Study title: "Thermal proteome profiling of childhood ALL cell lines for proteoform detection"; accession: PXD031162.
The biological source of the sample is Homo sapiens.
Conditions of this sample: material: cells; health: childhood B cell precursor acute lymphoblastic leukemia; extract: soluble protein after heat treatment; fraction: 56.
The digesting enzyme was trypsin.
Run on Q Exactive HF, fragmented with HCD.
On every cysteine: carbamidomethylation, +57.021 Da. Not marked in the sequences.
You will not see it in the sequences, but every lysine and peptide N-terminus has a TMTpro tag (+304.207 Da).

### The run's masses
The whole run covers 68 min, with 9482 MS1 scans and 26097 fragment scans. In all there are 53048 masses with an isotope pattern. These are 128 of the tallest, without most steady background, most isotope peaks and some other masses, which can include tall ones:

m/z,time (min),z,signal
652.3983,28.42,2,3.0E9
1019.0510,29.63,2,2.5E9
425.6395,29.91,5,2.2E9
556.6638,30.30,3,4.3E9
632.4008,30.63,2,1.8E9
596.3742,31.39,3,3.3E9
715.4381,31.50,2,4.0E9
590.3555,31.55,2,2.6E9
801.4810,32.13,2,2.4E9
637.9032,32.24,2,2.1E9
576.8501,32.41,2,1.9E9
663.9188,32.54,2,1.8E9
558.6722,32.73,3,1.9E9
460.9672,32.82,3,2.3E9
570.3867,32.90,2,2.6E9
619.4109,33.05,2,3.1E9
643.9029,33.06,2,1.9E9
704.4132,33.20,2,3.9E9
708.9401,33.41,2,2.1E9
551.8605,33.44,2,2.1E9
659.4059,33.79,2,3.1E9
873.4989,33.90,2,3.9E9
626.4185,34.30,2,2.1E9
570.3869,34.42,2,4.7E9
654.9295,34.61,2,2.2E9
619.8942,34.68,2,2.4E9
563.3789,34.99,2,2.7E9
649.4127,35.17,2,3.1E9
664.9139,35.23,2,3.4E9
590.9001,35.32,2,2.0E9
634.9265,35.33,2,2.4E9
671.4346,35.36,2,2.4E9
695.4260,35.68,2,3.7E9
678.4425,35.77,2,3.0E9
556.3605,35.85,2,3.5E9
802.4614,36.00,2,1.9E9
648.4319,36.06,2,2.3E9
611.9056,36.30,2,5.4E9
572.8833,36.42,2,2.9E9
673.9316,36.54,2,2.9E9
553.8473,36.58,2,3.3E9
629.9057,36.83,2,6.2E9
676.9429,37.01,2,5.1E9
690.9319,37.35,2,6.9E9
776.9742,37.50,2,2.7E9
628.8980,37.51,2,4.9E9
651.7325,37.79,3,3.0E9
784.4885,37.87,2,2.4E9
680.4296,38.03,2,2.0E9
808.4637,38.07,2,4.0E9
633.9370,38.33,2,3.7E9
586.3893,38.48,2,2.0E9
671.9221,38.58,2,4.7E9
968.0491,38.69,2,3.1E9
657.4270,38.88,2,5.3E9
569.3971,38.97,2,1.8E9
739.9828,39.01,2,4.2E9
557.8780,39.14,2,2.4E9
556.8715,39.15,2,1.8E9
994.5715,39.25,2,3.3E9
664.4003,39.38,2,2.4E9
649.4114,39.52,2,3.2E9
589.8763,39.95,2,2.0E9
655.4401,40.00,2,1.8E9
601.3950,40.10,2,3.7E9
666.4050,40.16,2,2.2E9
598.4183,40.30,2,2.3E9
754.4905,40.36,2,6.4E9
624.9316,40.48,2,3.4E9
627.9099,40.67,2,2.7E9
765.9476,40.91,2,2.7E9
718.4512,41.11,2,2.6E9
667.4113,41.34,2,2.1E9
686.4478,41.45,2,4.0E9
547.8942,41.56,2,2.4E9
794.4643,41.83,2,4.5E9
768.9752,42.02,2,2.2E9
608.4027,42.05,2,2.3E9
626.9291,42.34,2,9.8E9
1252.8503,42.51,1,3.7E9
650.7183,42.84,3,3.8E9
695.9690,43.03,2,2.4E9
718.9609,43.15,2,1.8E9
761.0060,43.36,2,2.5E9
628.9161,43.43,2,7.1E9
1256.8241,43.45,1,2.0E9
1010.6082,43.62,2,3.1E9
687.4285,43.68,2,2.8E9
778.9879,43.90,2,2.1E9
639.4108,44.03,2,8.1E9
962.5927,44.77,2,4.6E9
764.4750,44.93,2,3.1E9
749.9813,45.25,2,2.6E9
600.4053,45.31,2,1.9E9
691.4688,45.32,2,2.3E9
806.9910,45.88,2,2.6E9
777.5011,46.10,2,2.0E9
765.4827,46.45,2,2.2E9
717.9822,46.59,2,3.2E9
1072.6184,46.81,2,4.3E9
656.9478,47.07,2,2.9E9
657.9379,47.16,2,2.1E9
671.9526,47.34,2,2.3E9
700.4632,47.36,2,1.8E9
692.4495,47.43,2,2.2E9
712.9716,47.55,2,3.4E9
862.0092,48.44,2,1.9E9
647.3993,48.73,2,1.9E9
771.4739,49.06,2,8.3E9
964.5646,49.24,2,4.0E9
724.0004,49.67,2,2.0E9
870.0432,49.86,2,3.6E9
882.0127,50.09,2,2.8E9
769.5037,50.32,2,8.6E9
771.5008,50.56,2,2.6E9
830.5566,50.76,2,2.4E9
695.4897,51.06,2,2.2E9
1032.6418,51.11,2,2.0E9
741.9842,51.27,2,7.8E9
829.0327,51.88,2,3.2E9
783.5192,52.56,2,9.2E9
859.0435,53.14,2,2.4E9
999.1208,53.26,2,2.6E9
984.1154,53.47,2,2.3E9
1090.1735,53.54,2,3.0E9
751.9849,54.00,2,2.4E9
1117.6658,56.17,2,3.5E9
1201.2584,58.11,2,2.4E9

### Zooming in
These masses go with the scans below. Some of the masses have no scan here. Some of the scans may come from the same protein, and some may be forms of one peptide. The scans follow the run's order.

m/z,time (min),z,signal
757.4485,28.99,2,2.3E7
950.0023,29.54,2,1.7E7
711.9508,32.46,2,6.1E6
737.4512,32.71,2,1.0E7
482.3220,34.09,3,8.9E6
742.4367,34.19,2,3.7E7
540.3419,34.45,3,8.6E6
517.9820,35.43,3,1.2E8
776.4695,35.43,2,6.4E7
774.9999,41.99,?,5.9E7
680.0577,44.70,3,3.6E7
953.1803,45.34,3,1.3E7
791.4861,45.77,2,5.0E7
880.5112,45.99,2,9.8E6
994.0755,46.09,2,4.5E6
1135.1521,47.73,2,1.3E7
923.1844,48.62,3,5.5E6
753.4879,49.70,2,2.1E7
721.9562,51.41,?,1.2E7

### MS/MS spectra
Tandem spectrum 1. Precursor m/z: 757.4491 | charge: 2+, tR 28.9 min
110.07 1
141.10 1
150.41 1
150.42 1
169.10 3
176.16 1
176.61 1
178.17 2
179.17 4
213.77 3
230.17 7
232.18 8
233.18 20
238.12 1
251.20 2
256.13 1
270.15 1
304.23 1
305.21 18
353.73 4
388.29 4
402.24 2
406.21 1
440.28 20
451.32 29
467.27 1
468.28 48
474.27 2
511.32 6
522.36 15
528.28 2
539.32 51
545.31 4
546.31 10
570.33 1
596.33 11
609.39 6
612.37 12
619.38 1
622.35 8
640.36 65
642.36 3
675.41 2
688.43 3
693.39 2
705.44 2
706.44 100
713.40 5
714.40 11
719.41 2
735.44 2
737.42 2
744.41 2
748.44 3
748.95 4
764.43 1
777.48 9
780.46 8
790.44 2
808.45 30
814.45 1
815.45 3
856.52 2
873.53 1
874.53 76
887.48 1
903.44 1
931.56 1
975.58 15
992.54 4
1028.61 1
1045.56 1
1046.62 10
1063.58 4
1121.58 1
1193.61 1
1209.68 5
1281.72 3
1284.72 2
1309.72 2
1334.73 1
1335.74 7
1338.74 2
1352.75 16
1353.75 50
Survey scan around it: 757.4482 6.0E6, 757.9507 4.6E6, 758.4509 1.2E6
Peak labels: 451.32 = y1 | 522.36 = y2 | 609.39 = y3 | 706.44 = y4 | 353.73 = y4++ | 777.48 = y5 | 874.53 = y6 | 975.58 = y7 | 1046.62 = y8 | 468.28 = b1 | 539.32 = b2 | 640.36 = b3 | 737.42 = b4 | 808.45 = b5 | 992.54 = b7 | 1063.58 = b8 | 688.43 = y4-H2O | 856.52 = y6-H2O | 1028.61 = y8-H2O | 622.35 = b3-H2O | 719.41 = b4-H2O | 790.44 = b5-H2O | 1045.56 = b8-H2O | 440.28 = a1 | 511.32 = a2 | 612.37 = a3 | 780.46 = a5 | 748.44 = precursor-H2O++ | 141.10 = int(PA-CO) | 169.10 = int(PA) | 238.12 = int(APS-H2O) | 256.13 = int(APS) | 270.15 = int(ATP) | 305.21 = whole tag | 748.95 = precursor-H2O++ isotope
Sequence: YATPAPSAK (confidence 0.99)

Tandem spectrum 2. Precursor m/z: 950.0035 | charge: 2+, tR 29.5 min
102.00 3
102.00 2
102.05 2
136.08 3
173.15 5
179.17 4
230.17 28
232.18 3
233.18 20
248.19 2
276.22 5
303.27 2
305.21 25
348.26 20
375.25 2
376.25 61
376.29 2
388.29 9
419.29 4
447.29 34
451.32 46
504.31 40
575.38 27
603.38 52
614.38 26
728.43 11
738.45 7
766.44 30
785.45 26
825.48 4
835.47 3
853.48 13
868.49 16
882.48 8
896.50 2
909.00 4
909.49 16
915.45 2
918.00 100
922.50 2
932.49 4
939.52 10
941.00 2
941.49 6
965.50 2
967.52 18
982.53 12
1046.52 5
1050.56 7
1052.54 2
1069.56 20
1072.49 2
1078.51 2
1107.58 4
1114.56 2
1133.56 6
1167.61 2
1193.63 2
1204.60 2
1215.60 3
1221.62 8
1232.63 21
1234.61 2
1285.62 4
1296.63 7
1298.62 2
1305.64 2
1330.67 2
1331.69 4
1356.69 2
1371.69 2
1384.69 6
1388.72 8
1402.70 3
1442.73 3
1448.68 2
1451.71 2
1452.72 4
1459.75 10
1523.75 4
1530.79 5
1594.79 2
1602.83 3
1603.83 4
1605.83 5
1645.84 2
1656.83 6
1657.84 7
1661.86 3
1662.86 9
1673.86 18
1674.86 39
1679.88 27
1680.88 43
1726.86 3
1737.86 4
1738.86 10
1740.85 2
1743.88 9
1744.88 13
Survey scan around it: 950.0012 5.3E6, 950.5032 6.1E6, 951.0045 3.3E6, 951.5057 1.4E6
Peak labels: 451.32 = y1 | 614.38 = y2 | 728.43 = y3 | 785.45 = y4 | 932.49 = y5 | 1046.52 = y6 | 1133.56 = y7 | 1296.63 = y8 | 1452.72 = y10 | 1523.75 = y11 | 376.25 = b1 | 447.29 = b2 | 504.31 = b3 | 603.38 = b4 | 766.44 = b5 | 853.48 = b6 | 967.52 = b7 | 1114.56 = b8 | 1285.62 = b10 | 1448.68 = b11 | 868.49 = y5-CH4SO | 982.53 = y6-CH4SO | 1069.56 = y7-CH4SO | 1232.63 = y8-CH4SO | 1331.69 = y9-CH4SO | 1388.72 = y10-CH4SO | 1459.75 = y11-CH4SO | 835.47 = b6-H2O | 1050.56 = b8-CH4SO | 1107.58 = b9-CH4SO | 1221.62 = b10-CH4SO | 1384.69 = b11-CH4SO | 348.26 = a1 | 419.29 = a2 | 575.38 = a4 | 738.45 = a5 | 825.48 = a6 | 939.52 = a7 | 918.00 = precursor-CH4SO++ | 941.00 = precursor-H2O++ | 941.49 = precursor-NH3++ | 136.08 = imm. Y | 305.21 = whole tag
Sequence: AAGVYSNM[Oxidation]GNYK (confidence 0.99)

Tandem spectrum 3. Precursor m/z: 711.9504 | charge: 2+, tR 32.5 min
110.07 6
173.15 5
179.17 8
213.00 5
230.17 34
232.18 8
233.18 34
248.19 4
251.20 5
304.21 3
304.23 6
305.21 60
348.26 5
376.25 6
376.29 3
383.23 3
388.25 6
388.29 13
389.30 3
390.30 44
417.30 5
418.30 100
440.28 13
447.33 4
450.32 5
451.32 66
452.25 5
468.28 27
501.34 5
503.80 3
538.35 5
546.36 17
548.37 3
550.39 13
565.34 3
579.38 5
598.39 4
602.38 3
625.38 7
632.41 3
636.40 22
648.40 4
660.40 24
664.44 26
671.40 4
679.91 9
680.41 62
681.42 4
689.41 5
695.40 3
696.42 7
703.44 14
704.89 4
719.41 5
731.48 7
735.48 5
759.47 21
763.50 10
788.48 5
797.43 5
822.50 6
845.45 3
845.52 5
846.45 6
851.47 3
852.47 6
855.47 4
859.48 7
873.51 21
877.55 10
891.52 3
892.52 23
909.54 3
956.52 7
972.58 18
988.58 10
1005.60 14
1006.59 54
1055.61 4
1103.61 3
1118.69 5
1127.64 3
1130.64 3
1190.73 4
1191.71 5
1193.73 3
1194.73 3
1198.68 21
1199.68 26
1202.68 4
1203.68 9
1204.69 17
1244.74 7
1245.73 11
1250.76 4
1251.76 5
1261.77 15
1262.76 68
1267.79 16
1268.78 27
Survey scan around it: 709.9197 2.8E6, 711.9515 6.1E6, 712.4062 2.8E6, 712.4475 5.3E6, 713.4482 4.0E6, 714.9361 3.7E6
Peak labels: 451.32 = y1 | 550.39 = y2 | 664.44 = y3 | 763.50 = y4 | 877.55 = y5 | 1005.60 = y6 | 418.30 = b1 | 546.36 = b2 | 660.40 = b3 | 759.47 = b4 | 873.51 = b5 | 972.58 = b6 | 988.58 = y6-NH3 | 390.30 = a1 | 632.41 = a3 | 731.48 = a4 | 845.52 = a5 | 703.44 = precursor-NH3++ | 305.21 = whole tag
Sequence: IQNVNVK (confidence 0.99)

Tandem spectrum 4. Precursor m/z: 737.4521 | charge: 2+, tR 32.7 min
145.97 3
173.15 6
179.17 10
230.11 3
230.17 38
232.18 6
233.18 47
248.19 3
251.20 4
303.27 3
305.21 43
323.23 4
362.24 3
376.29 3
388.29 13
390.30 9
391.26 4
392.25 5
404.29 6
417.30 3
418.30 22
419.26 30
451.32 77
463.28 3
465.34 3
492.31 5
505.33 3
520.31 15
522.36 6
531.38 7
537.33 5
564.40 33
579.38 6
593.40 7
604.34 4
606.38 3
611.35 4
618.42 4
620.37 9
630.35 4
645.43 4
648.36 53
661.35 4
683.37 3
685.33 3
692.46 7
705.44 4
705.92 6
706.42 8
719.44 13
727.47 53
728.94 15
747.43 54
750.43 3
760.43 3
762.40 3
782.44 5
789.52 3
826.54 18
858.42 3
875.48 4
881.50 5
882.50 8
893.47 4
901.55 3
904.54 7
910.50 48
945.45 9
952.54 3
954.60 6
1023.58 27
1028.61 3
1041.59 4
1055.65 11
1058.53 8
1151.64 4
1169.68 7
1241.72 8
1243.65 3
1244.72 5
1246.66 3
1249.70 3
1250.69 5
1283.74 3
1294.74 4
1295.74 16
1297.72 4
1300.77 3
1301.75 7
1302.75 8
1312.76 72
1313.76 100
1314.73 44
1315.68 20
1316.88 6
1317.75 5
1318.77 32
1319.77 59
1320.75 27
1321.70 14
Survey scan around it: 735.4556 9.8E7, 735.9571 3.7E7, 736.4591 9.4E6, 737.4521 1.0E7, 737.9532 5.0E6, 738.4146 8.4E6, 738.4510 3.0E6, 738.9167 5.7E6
Peak labels: 451.32 = y1 | 564.40 = y2 | 727.47 = y3 | 826.54 = y4 | 954.60 = y5 | 1055.65 = y6 | 419.26 = b1 | 520.31 = b2 | 648.36 = b3 | 747.43 = b4 | 910.50 = b5 | 1023.58 = b6 | 630.35 = b3-H2O | 893.47 = b5-NH3 | 391.26 = a1 | 492.31 = a2 | 620.37 = a3 | 719.44 = a4 | 882.50 = a5 | 728.94 = precursor-NH3++ | 305.21 = whole tag
Sequence: NTQVYLK (confidence 0.99)

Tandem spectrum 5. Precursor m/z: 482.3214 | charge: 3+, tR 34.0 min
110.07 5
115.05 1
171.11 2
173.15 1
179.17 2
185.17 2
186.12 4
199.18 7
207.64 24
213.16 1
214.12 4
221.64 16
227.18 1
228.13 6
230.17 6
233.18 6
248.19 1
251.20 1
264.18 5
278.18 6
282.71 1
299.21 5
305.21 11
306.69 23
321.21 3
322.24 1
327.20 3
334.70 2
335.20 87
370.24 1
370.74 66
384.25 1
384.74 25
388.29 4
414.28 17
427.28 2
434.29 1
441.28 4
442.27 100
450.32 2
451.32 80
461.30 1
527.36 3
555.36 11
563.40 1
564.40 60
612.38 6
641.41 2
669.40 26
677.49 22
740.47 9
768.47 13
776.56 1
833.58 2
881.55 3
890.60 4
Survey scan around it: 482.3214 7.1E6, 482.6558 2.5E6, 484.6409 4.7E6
Peak labels: 451.32 = y1 | 564.40 = y2 | 282.71 = y2++ | 677.49 = y3 | 776.56 = y4 | 833.58 = y5 | 890.60 = y6 | 442.27 = b1 | 221.64 = b1++ | 555.36 = b2 | 278.18 = b2++ | 612.38 = b3 | 306.69 = b3++ | 669.40 = b4 | 335.20 = b4++ | 768.47 = b5 | 384.74 = b5++ | 881.55 = b6 | 441.28 = b6++ | 434.29 = y1-NH3 | 414.28 = a1 | 527.36 = a2 | 641.41 = a4 | 740.47 = a5 | 115.05 = int(GG) | 171.11 = int(IG) | 185.17 = int(VL-CO) | 199.18 = int(LL-CO) | 213.16 = int(VL) | 214.12 = int(GGV) | 227.18 = int(LL) | 228.13 = int(IGG) | 327.20 = int(IGGV) | 110.07 = imm. H | 305.21 = whole tag
Sequence: HIGGVLLK (confidence 0.99)

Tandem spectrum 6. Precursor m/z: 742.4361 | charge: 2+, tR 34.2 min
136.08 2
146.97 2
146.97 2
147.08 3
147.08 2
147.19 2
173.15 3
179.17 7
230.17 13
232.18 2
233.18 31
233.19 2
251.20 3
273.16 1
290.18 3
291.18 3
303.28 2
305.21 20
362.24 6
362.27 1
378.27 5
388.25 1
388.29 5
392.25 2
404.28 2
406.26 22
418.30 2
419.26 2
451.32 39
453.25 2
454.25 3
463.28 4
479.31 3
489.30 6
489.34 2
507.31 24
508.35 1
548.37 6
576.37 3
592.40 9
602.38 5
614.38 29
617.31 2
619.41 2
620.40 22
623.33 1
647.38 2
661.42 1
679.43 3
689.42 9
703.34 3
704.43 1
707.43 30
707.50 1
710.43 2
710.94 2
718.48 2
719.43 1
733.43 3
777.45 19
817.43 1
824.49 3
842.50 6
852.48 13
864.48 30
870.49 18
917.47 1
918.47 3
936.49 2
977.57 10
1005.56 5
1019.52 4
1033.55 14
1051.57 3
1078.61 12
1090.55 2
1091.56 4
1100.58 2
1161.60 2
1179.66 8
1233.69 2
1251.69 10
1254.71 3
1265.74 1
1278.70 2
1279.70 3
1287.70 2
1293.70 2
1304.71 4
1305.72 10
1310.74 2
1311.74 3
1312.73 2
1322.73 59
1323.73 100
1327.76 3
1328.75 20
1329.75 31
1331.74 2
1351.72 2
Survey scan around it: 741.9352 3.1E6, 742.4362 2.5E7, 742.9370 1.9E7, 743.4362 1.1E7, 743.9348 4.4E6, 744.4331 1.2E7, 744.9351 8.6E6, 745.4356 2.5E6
Peak labels: 451.32 = y1 | 614.38 = y2 | 777.45 = y3 | 864.48 = y4 | 977.57 = y5 | 1078.61 = y6 | 406.26 = b1 | 507.31 = b2 | 620.40 = b3 | 707.43 = b4 | 870.49 = b5 | 1033.55 = b6 | 489.30 = b2-H2O | 602.38 = b3-H2O | 689.42 = b4-H2O | 852.48 = b5-H2O | 378.27 = a1 | 479.31 = a2 | 592.40 = a3 | 679.43 = a4 | 842.50 = a5 | 1005.56 = a6 | 733.43 = precursor-H2O++ | 136.08 = imm. Y | 305.21 = whole tag
Sequence: TTLSYYK (confidence 0.99)

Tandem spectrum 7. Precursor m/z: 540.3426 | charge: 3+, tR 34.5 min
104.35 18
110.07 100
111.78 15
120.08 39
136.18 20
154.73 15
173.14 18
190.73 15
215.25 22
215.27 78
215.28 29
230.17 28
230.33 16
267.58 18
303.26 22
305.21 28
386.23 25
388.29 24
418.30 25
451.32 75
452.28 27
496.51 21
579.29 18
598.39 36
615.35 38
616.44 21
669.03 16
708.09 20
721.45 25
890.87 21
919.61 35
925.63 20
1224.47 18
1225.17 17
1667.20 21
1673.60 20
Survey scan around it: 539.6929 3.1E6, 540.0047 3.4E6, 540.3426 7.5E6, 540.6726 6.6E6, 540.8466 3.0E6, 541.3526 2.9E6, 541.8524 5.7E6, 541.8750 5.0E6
Peak labels: none
Sequence: no peptide assigned

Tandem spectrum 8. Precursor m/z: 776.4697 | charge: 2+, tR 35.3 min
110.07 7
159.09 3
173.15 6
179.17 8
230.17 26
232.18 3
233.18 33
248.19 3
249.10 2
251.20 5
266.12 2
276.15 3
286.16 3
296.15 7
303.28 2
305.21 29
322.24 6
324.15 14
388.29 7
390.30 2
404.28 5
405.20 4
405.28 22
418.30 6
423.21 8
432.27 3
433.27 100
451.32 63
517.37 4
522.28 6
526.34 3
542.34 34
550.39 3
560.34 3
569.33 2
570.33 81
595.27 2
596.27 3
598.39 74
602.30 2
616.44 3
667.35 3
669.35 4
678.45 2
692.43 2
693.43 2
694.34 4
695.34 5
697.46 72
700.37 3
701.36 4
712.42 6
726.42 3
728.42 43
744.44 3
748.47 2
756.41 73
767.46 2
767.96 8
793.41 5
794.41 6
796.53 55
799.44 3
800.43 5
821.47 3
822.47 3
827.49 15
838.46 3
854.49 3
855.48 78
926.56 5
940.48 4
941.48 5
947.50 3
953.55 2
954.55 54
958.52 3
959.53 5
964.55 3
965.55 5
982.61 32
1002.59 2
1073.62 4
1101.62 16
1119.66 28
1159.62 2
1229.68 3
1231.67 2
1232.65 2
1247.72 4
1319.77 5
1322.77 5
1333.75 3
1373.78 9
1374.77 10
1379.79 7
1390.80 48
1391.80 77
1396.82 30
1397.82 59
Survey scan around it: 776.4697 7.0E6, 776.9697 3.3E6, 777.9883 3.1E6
Peak labels: 451.32 = y1 | 598.39 = y2 | 697.46 = y3 | 796.53 = y4 | 982.61 = y5 | 1119.66 = y6 | 560.34 = y6++ | 433.27 = b1 | 570.33 = b2 | 756.41 = b3 | 855.48 = b4 | 954.55 = b5 | 1101.62 = b6 | 838.46 = b4-NH3 | 405.28 = a1 | 542.34 = a2 | 728.42 = a3 | 827.49 = a4 | 926.56 = a5 | 1073.62 = a6 | 767.46 = precursor-H2O++ | 767.96 = precursor-NH3++ | 286.16 = int(WV) | 296.15 = int(HW-CO) | 324.15 = int(HW) | 423.21 = int(HWV) | 522.28 = int(HWVV) | 110.07 = imm. H | 159.09 = imm. W | 305.21 = whole tag
Sequence: QHWVVFK (confidence 0.99)

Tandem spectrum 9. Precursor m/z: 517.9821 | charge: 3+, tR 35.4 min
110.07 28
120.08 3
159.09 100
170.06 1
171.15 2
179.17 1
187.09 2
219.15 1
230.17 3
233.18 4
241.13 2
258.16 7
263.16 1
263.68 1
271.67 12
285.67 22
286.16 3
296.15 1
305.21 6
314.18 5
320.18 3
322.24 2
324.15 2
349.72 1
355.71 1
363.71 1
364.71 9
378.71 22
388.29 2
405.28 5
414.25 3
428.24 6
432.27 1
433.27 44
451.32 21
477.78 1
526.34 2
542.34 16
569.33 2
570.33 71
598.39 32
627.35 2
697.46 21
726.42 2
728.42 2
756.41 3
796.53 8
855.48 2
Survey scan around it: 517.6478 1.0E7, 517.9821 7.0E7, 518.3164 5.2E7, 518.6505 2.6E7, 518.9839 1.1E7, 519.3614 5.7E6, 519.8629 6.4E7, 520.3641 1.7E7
Same neutral mass as scan 8, at another charge and at about the same time. Shared peaks include that scan's b1, b2, b3, b4, y1, y2, y3 and y4.
Peak labels: 451.32 = y1 | 598.39 = y2 | 697.46 = y3 | 796.53 = y4 | 433.27 = b1 | 570.33 = b2 | 285.67 = b2++ | 756.41 = b3 | 378.71 = b3++ | 855.48 = b4 | 428.24 = b4++ | 477.78 = b5++ | 405.28 = a1 | 542.34 = a2 | 728.42 = a3 | 258.16 = int(WV-CO) | 286.16 = int(WV) | 296.15 = int(HW-CO) | 324.15 = int(HW) | 110.07 = imm. H | 120.08 = imm. F | 159.09 = imm. W | 305.21 = whole tag
Sequence: QHWVVFK (confidence 0.99)

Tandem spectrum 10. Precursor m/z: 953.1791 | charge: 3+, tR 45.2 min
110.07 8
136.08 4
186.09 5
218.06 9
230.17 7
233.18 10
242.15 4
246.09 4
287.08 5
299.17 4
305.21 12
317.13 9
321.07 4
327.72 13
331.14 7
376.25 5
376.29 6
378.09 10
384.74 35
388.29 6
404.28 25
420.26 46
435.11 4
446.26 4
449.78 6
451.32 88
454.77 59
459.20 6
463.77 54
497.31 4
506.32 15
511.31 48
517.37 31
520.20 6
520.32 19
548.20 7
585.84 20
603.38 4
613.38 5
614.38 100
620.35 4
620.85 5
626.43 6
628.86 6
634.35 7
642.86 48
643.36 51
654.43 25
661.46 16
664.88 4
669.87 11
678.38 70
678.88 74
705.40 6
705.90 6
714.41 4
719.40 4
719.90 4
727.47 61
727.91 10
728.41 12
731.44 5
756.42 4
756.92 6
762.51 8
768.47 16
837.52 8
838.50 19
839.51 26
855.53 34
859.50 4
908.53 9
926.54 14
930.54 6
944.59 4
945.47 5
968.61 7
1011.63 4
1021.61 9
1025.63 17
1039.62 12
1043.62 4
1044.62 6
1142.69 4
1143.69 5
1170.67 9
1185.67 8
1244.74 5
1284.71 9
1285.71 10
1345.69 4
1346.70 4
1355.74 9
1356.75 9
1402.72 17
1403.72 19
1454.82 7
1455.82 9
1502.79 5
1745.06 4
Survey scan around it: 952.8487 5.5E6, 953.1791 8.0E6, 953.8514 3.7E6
Peak labels: 451.32 = y1 | 614.38 = y2 | 727.47 = y3 | 855.53 = y4 | 968.61 = y5 | 1025.63 = y6 | 1185.67 = y7 | 1345.69 = y8 | 1402.72 = y9 | 404.28 = b1 | 517.37 = b2 | 654.43 = b3 | 327.72 = b3++ | 768.47 = b4 | 384.74 = b4++ | 839.51 = b5 | 420.26 = b5++ | 926.54 = b6 | 463.77 = b6++ | 1039.62 = b7 | 520.32 = b7++ | 1170.67 = b8 | 585.84 = b8++ | 1284.71 = b9 | 642.86 = b9++ | 1355.74 = b10 | 678.38 = b10++ | 1454.82 = b11 | 727.91 = b11++ | 756.42 = b12++ | 837.52 = y4-H2O | 838.50 = y4-NH3 | 908.53 = b6-H2O | 454.77 = b6-H2O++ | 1021.61 = b7-H2O | 511.31 = b7-H2O++ | 634.35 = b9-NH3++ | 669.87 = b10-NH3++ | 719.40 = b11-NH3++ | 376.29 = a1 | 626.43 = a3 | 1011.63 = a7 | 186.09 = int(NA) | 218.06 = int(GC) | 242.15 = int(LQ) | 246.09 = int(MN) | 299.17 = int(GLQ) | 317.13 = int(MNA) | 321.07 = int(CC) | 331.14 = int(CGL) | 378.09 = int(GCC) | 435.11 = int(GCCG) | 459.20 = int(CGLQ) | 110.07 = imm. H | 136.08 = imm. Y | 305.21 = whole tag | 643.36 = b9++ isotope | 678.88 = b10++ isotope | 719.90 = b11-NH3++ isotope | 728.41 = b11++ isotope | 756.92 = b12++ isotope | 1285.71 = b9 isotope | 1346.70 = y8 isotope | 1356.75 = b10 isotope | 1403.72 = y9 isotope | 1455.82 = b11 isotope
Sequence: VIHNASIMNAVGCCGLQLYK via the M+1 peak (confidence 0.90)

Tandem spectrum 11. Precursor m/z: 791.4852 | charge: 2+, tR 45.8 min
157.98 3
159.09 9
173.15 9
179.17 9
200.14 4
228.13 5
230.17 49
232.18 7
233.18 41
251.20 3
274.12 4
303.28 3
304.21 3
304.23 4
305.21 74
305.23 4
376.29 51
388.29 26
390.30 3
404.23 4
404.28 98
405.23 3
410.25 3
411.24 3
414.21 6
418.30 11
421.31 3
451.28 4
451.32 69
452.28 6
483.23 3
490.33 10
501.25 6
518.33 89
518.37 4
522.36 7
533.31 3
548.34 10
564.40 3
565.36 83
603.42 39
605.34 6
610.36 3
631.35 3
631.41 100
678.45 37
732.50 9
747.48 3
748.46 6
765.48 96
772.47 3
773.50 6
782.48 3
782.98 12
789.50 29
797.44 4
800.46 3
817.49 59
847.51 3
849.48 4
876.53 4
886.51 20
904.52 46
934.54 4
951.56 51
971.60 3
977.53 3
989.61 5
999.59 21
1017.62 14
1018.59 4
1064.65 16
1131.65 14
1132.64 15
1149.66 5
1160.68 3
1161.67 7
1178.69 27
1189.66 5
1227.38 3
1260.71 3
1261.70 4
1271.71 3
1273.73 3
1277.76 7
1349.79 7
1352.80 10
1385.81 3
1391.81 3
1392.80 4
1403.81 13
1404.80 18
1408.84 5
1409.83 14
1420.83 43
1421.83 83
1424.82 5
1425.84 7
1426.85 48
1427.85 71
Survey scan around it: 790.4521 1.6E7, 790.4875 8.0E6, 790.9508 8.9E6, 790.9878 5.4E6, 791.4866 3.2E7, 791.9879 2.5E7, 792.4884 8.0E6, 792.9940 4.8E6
Peak labels: 451.32 = y1 | 565.36 = y2 | 678.45 = y3 | 765.48 = y4 | 951.56 = y5 | 1064.65 = y6 | 1178.69 = y7 | 404.28 = b1 | 518.33 = b2 | 631.41 = b3 | 817.49 = b4 | 904.52 = b5 | 1017.62 = b6 | 1131.65 = b7 | 548.34 = y2-NH3 | 747.48 = y4-H2O | 748.46 = y4-NH3 | 934.54 = y5-NH3 | 1160.68 = y7-H2O | 1161.67 = y7-NH3 | 800.46 = b4-NH3 | 886.51 = b5-H2O | 999.59 = b6-H2O | 376.29 = a1 | 490.33 = a2 | 603.42 = a3 | 789.50 = a4 | 876.53 = a5 | 989.61 = a6 | 782.48 = precursor-H2O++ | 782.98 = precursor-NH3++ | 200.14 = int(NL-CO) | 228.13 = int(NL) | 274.12 = int(WS) | 414.21 = int(NLW) | 501.25 = int(NLWS) | 159.09 = imm. W | 305.21 = whole tag | 1132.64 = b7 isotope
Sequence: VNLWSINK (confidence 0.99)

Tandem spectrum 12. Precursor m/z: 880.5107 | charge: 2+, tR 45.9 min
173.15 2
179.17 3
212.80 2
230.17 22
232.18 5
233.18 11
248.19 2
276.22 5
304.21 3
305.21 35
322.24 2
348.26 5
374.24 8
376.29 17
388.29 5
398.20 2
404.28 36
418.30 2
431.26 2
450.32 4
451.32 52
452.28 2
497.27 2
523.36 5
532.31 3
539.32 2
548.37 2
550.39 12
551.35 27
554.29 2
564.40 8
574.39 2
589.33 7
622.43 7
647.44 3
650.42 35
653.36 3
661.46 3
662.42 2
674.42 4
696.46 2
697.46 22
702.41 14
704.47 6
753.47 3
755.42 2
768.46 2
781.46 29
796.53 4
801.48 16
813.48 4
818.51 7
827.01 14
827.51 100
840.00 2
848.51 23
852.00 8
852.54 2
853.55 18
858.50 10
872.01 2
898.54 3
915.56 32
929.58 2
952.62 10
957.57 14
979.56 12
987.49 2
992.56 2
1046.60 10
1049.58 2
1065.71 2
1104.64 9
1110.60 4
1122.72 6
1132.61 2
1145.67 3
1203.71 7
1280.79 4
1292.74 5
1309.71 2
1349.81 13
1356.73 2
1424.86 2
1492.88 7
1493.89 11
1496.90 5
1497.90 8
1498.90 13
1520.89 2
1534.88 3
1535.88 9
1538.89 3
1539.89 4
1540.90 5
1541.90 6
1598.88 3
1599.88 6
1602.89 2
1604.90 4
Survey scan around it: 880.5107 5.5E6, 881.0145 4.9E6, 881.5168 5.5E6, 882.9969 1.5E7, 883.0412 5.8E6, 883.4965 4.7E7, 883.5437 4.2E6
Peak labels: 451.32 = y1 | 564.40 = y2 | 768.46 = y4 | 979.56 = y6 | 1110.60 = y7 | 1356.73 = y9 | 404.28 = b1 | 551.35 = b2 | 650.42 = b3 | 781.46 = b4 | 992.56 = b6 | 1049.58 = b7 | 1309.71 = b9 | 647.44 = y3-CH4SO | 704.47 = y4-CH4SO | 818.51 = y5-CH4SO | 915.56 = y6-CH4SO | 1046.60 = y7-CH4SO | 1145.67 = y8-CH4SO | 1292.74 = y9-CH4SO | 1132.61 = b8-CH4SO | 376.29 = a1 | 523.36 = a2 | 622.43 = a3 | 753.47 = a4 | 848.51 = precursor-CH4SO++ | 305.21 = whole tag
Sequence: VFVMPNGM[Oxidation]LK (confidence 0.99)

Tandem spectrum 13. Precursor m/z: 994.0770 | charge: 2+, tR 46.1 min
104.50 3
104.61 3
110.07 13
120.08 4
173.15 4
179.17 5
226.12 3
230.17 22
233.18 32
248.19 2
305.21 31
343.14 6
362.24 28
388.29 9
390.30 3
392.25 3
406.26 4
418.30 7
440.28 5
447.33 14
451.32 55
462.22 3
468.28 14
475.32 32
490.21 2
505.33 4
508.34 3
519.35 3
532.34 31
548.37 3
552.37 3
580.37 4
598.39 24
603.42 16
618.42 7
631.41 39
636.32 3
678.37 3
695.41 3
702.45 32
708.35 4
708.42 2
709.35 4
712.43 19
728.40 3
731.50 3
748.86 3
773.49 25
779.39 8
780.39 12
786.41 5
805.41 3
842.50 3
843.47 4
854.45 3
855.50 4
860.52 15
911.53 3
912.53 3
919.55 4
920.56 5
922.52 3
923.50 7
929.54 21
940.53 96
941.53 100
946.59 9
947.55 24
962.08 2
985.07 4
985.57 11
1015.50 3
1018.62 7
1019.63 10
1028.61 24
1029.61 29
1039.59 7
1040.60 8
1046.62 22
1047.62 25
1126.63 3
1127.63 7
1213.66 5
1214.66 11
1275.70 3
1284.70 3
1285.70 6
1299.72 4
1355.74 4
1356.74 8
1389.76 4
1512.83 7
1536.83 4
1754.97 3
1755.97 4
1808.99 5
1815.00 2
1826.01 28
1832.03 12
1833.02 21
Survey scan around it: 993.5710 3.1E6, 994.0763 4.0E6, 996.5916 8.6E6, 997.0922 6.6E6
Peak labels: 451.32 = y1 | 598.39 = y2 | 712.43 = y3 | 843.47 = y4 | 940.53 = y5 | 1039.59 = y6 | 1126.63 = y7 | 1213.66 = y8 | 1284.70 = y9 | 1355.74 = y10 | 678.37 = y10++ | 362.24 = b1 | 475.32 = b2 | 532.34 = b3 | 631.41 = b4 | 702.45 = b5 | 773.49 = b6 | 860.52 = b7 | 947.55 = b8 | 1046.62 = b9 | 695.41 = y3-NH3 | 923.50 = y5-NH3 | 842.50 = b7-H2O | 929.54 = b8-H2O | 1028.61 = b9-H2O | 447.33 = a2 | 603.42 = a4 | 919.55 = a8 | 1018.62 = a9 | 343.14 = int(PMN) | 490.21 = int(PMNF) | 120.08 = imm. F | 305.21 = whole tag | 920.56 = a8 isotope | 941.53 = y5 isotope | 1019.63 = a9 isotope | 1029.61 = b9-H2O isotope | 1040.60 = y6 isotope | 1047.62 = b9 isotope | 1127.63 = y7 isotope | 1214.66 = y8 isotope | 1285.70 = y9 isotope | 1356.74 = y10 isotope
Sequence: GIGVAASSVPMNFK via the M+1 peak (confidence 0.99)

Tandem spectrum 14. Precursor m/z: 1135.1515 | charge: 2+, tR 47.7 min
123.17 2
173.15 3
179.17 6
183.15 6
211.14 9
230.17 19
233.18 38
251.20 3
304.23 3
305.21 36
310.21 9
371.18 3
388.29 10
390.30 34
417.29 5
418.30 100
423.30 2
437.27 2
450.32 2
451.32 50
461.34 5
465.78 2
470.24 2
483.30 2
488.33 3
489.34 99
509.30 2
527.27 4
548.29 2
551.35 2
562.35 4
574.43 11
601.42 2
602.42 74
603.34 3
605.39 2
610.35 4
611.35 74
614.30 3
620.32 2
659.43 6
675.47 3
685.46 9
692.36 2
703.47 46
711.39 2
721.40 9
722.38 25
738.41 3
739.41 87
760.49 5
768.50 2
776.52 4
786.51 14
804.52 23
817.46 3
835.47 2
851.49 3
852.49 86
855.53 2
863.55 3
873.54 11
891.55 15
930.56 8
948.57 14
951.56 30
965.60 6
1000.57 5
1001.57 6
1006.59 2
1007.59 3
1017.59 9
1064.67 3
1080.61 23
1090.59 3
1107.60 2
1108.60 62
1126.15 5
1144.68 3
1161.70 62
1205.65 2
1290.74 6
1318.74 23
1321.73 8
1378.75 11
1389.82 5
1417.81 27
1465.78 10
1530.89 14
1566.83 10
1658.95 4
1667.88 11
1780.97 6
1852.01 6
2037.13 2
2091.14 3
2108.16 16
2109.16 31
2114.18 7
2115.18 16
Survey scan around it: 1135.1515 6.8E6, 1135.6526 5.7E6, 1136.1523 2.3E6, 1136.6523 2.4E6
Peak labels: 451.32 = y1 | 611.35 = y2 | 739.41 = y3 | 852.49 = y4 | 951.56 = y5 | 1161.70 = y7 | 1321.73 = y8 | 1378.75 = y9 | 1465.78 = y10 | 1566.83 = y11 | 1667.88 = y12 | 1780.97 = y13 | 1852.01 = y14 | 418.30 = b1 | 489.34 = b2 | 602.42 = b3 | 703.47 = b4 | 804.52 = b5 | 891.55 = b6 | 948.57 = b7 | 1108.60 = b8 | 1205.65 = b9 | 1318.74 = b10 | 1417.81 = b11 | 1530.89 = b12 | 1658.95 = b13 | 721.40 = y3-H2O | 722.38 = y3-NH3 | 835.47 = y4-NH3 | 1144.68 = y7-NH3 | 685.46 = b4-H2O | 786.51 = b5-H2O | 873.54 = b6-H2O | 930.56 = b7-H2O | 1090.59 = b8-H2O | 390.30 = a1 | 461.34 = a2 | 574.43 = a3 | 675.47 = a4 | 776.52 = a5 | 863.55 = a6 | 1080.61 = a8 | 1290.74 = a10 | 1389.82 = a11 | 1126.15 = precursor-H2O++ | 183.15 = int(PL-CO) | 211.14 = int(PL) | 310.21 = int(PLV) | 371.18 = int(CPL) | 423.30 = int(PLVI) | 470.24 = int(CPLV) | 551.35 = int(PLVIQ) | 711.39 = int(PLVIQC) | 305.21 = whole tag
Sequence: LALTTSGCPLVIQCK (confidence 0.99)

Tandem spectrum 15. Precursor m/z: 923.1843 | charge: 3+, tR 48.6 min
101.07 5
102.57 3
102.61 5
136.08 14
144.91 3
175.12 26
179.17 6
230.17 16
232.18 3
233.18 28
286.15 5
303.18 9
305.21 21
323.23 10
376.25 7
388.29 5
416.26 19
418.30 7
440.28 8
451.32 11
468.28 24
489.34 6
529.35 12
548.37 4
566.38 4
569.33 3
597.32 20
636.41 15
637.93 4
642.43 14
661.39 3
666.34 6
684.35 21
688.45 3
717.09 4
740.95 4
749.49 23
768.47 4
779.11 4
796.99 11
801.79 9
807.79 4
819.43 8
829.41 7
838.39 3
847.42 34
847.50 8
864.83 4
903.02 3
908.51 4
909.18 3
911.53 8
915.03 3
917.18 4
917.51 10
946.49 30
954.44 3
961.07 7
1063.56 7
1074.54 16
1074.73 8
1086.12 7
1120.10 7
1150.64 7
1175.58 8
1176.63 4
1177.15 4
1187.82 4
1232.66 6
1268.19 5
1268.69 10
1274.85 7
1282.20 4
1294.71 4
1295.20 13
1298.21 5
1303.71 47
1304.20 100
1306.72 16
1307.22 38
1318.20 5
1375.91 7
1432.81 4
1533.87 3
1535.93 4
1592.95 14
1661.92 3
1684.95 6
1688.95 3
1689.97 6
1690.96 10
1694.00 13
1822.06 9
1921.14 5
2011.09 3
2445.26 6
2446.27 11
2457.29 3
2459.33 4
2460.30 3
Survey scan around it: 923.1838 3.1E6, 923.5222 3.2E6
Peak labels: 175.12 = y1 | 303.18 = y2 | 416.26 = y3 | 529.35 = y4 | 642.43 = y5 | 1074.73 = y6 | 1187.82 = y7 | 1274.85 = y8 | 637.93 = y8++ | 1375.91 = y9 | 688.45 = y9++ | 1535.93 = y10 | 768.47 = y10++ | 1592.95 = y11 | 1694.00 = y12 | 847.50 = y12++ | 1822.06 = y13 | 911.53 = y13++ | 1921.14 = y14 | 961.07 = y14++ | 1086.12 = y16++ | 1150.64 = y17++ | 468.28 = b1 | 597.32 = b2 | 684.35 = b3 | 847.42 = b4 | 946.49 = b5 | 1074.54 = b6 | 1063.56 = b13++ | 1120.10 = b14++ | 286.15 = y2-NH3 | 903.02 = y13-NH3++ | 666.34 = b3-H2O | 829.41 = b4-H2O | 440.28 = a1 | 569.33 = a2 | 819.43 = a4 | 917.18 = precursor-H2O+++ | 917.51 = precursor-NH3+++ | 101.07 = imm. Q | 136.08 = imm. Y | 305.21 = whole tag
Sequence: YESYVQTGCTSLKLILQR (confidence 0.99)

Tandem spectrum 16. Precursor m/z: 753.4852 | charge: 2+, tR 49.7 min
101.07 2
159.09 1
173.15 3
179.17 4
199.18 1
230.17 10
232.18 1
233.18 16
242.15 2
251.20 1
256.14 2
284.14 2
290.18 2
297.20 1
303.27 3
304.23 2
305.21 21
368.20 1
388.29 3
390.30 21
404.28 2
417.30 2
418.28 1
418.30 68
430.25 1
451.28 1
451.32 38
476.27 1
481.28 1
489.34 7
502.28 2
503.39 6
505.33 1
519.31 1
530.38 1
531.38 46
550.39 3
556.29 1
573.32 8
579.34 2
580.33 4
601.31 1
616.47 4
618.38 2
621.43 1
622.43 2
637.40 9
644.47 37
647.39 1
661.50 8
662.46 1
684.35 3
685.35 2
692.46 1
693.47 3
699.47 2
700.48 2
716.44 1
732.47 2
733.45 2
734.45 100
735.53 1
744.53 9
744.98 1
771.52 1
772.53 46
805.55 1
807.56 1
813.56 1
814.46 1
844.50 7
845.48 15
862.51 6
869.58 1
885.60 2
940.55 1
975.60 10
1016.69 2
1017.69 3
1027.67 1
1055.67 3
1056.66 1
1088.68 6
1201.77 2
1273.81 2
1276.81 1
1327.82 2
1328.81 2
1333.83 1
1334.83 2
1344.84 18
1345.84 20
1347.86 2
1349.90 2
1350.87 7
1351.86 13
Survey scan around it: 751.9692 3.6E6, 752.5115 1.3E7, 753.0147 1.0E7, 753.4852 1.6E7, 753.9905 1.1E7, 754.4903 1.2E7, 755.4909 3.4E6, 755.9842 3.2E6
Peak labels: 451.32 = y1 | 637.40 = y2 | 734.45 = y3 | 862.51 = y4 | 975.60 = y5 | 1088.68 = y6 | 418.30 = b1 | 531.38 = b2 | 644.47 = b3 | 772.53 = b4 | 869.58 = b5 | 716.44 = y3-H2O | 844.50 = y4-H2O | 845.48 = y4-NH3 | 390.30 = a1 | 503.39 = a2 | 616.47 = a3 | 744.53 = a4 | 744.98 = precursor-NH3++ | 242.15 = int(LQ) | 256.14 = int(PW-CO) | 284.14 = int(PW) | 101.07 = imm. Q | 159.09 = imm. W | 305.21 = whole tag
Sequence: LILQPWK (confidence 0.90)

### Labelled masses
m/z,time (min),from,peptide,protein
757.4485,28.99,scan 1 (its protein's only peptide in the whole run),YATPAPSAK,CRMP1 (rests on one peptide)
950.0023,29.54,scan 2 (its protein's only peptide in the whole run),AAGVYSNM[Oxidation]GNYK,DPP3 (rests on one peptide)
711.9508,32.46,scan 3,IQNVNVK,AHCTF1
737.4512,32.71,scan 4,NTQVYLK,PAXBP1
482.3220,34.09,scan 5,HIGGVLLK,FERMT3
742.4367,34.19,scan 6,TTLSYYK,FERMT3
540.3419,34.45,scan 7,no label,-
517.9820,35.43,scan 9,QHWVVFK,FERMT3
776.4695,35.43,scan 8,QHWVVFK,FERMT3
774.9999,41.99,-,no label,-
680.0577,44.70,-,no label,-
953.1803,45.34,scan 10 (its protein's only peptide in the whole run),VIHNASIMNAVGCCGLQLYK via the M+1 peak,DPH5 (rests on one peptide)
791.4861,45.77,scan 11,VNLWSINK,KATNB1
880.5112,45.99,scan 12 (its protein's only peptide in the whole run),VFVMPNGM[Oxidation]LK,PSME3 (rests on one peptide)
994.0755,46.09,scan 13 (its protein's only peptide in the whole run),GIGVAASSVPMNFK via the M+1 peak,TFIP11 (rests on one peptide)
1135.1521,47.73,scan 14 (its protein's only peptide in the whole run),LALTTSGCPLVIQCK,MTMR6 (rests on one peptide)
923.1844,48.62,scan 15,YESYVQTGCTSLKLILQR,KATNB1
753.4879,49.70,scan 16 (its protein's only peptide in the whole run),LILQPWK,TFIP11 (rests on one peptide)
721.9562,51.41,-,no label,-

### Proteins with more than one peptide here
- Scans 5, 6, 8 and 9: 3 peptides of Fermitin family homolog 3 (FERMT3, Q86UX7). These scans cover residues 41-48, 375-381 and 383-389 of its 667 residues.
- Scans 11 and 15: 2 peptides of Katanin p80 WD40 repeat-containing subunit B1 (KATNB1, Q9BVA0). These scans cover residues 45-52 and 571-588 of its 655 residues.
- Scans 13 and 16: 2 peptides of Tuftelin-interacting protein 11 (TFIP11, Q9UBB9). These scans cover residues 590-596 and 761-774 of its 837 residues.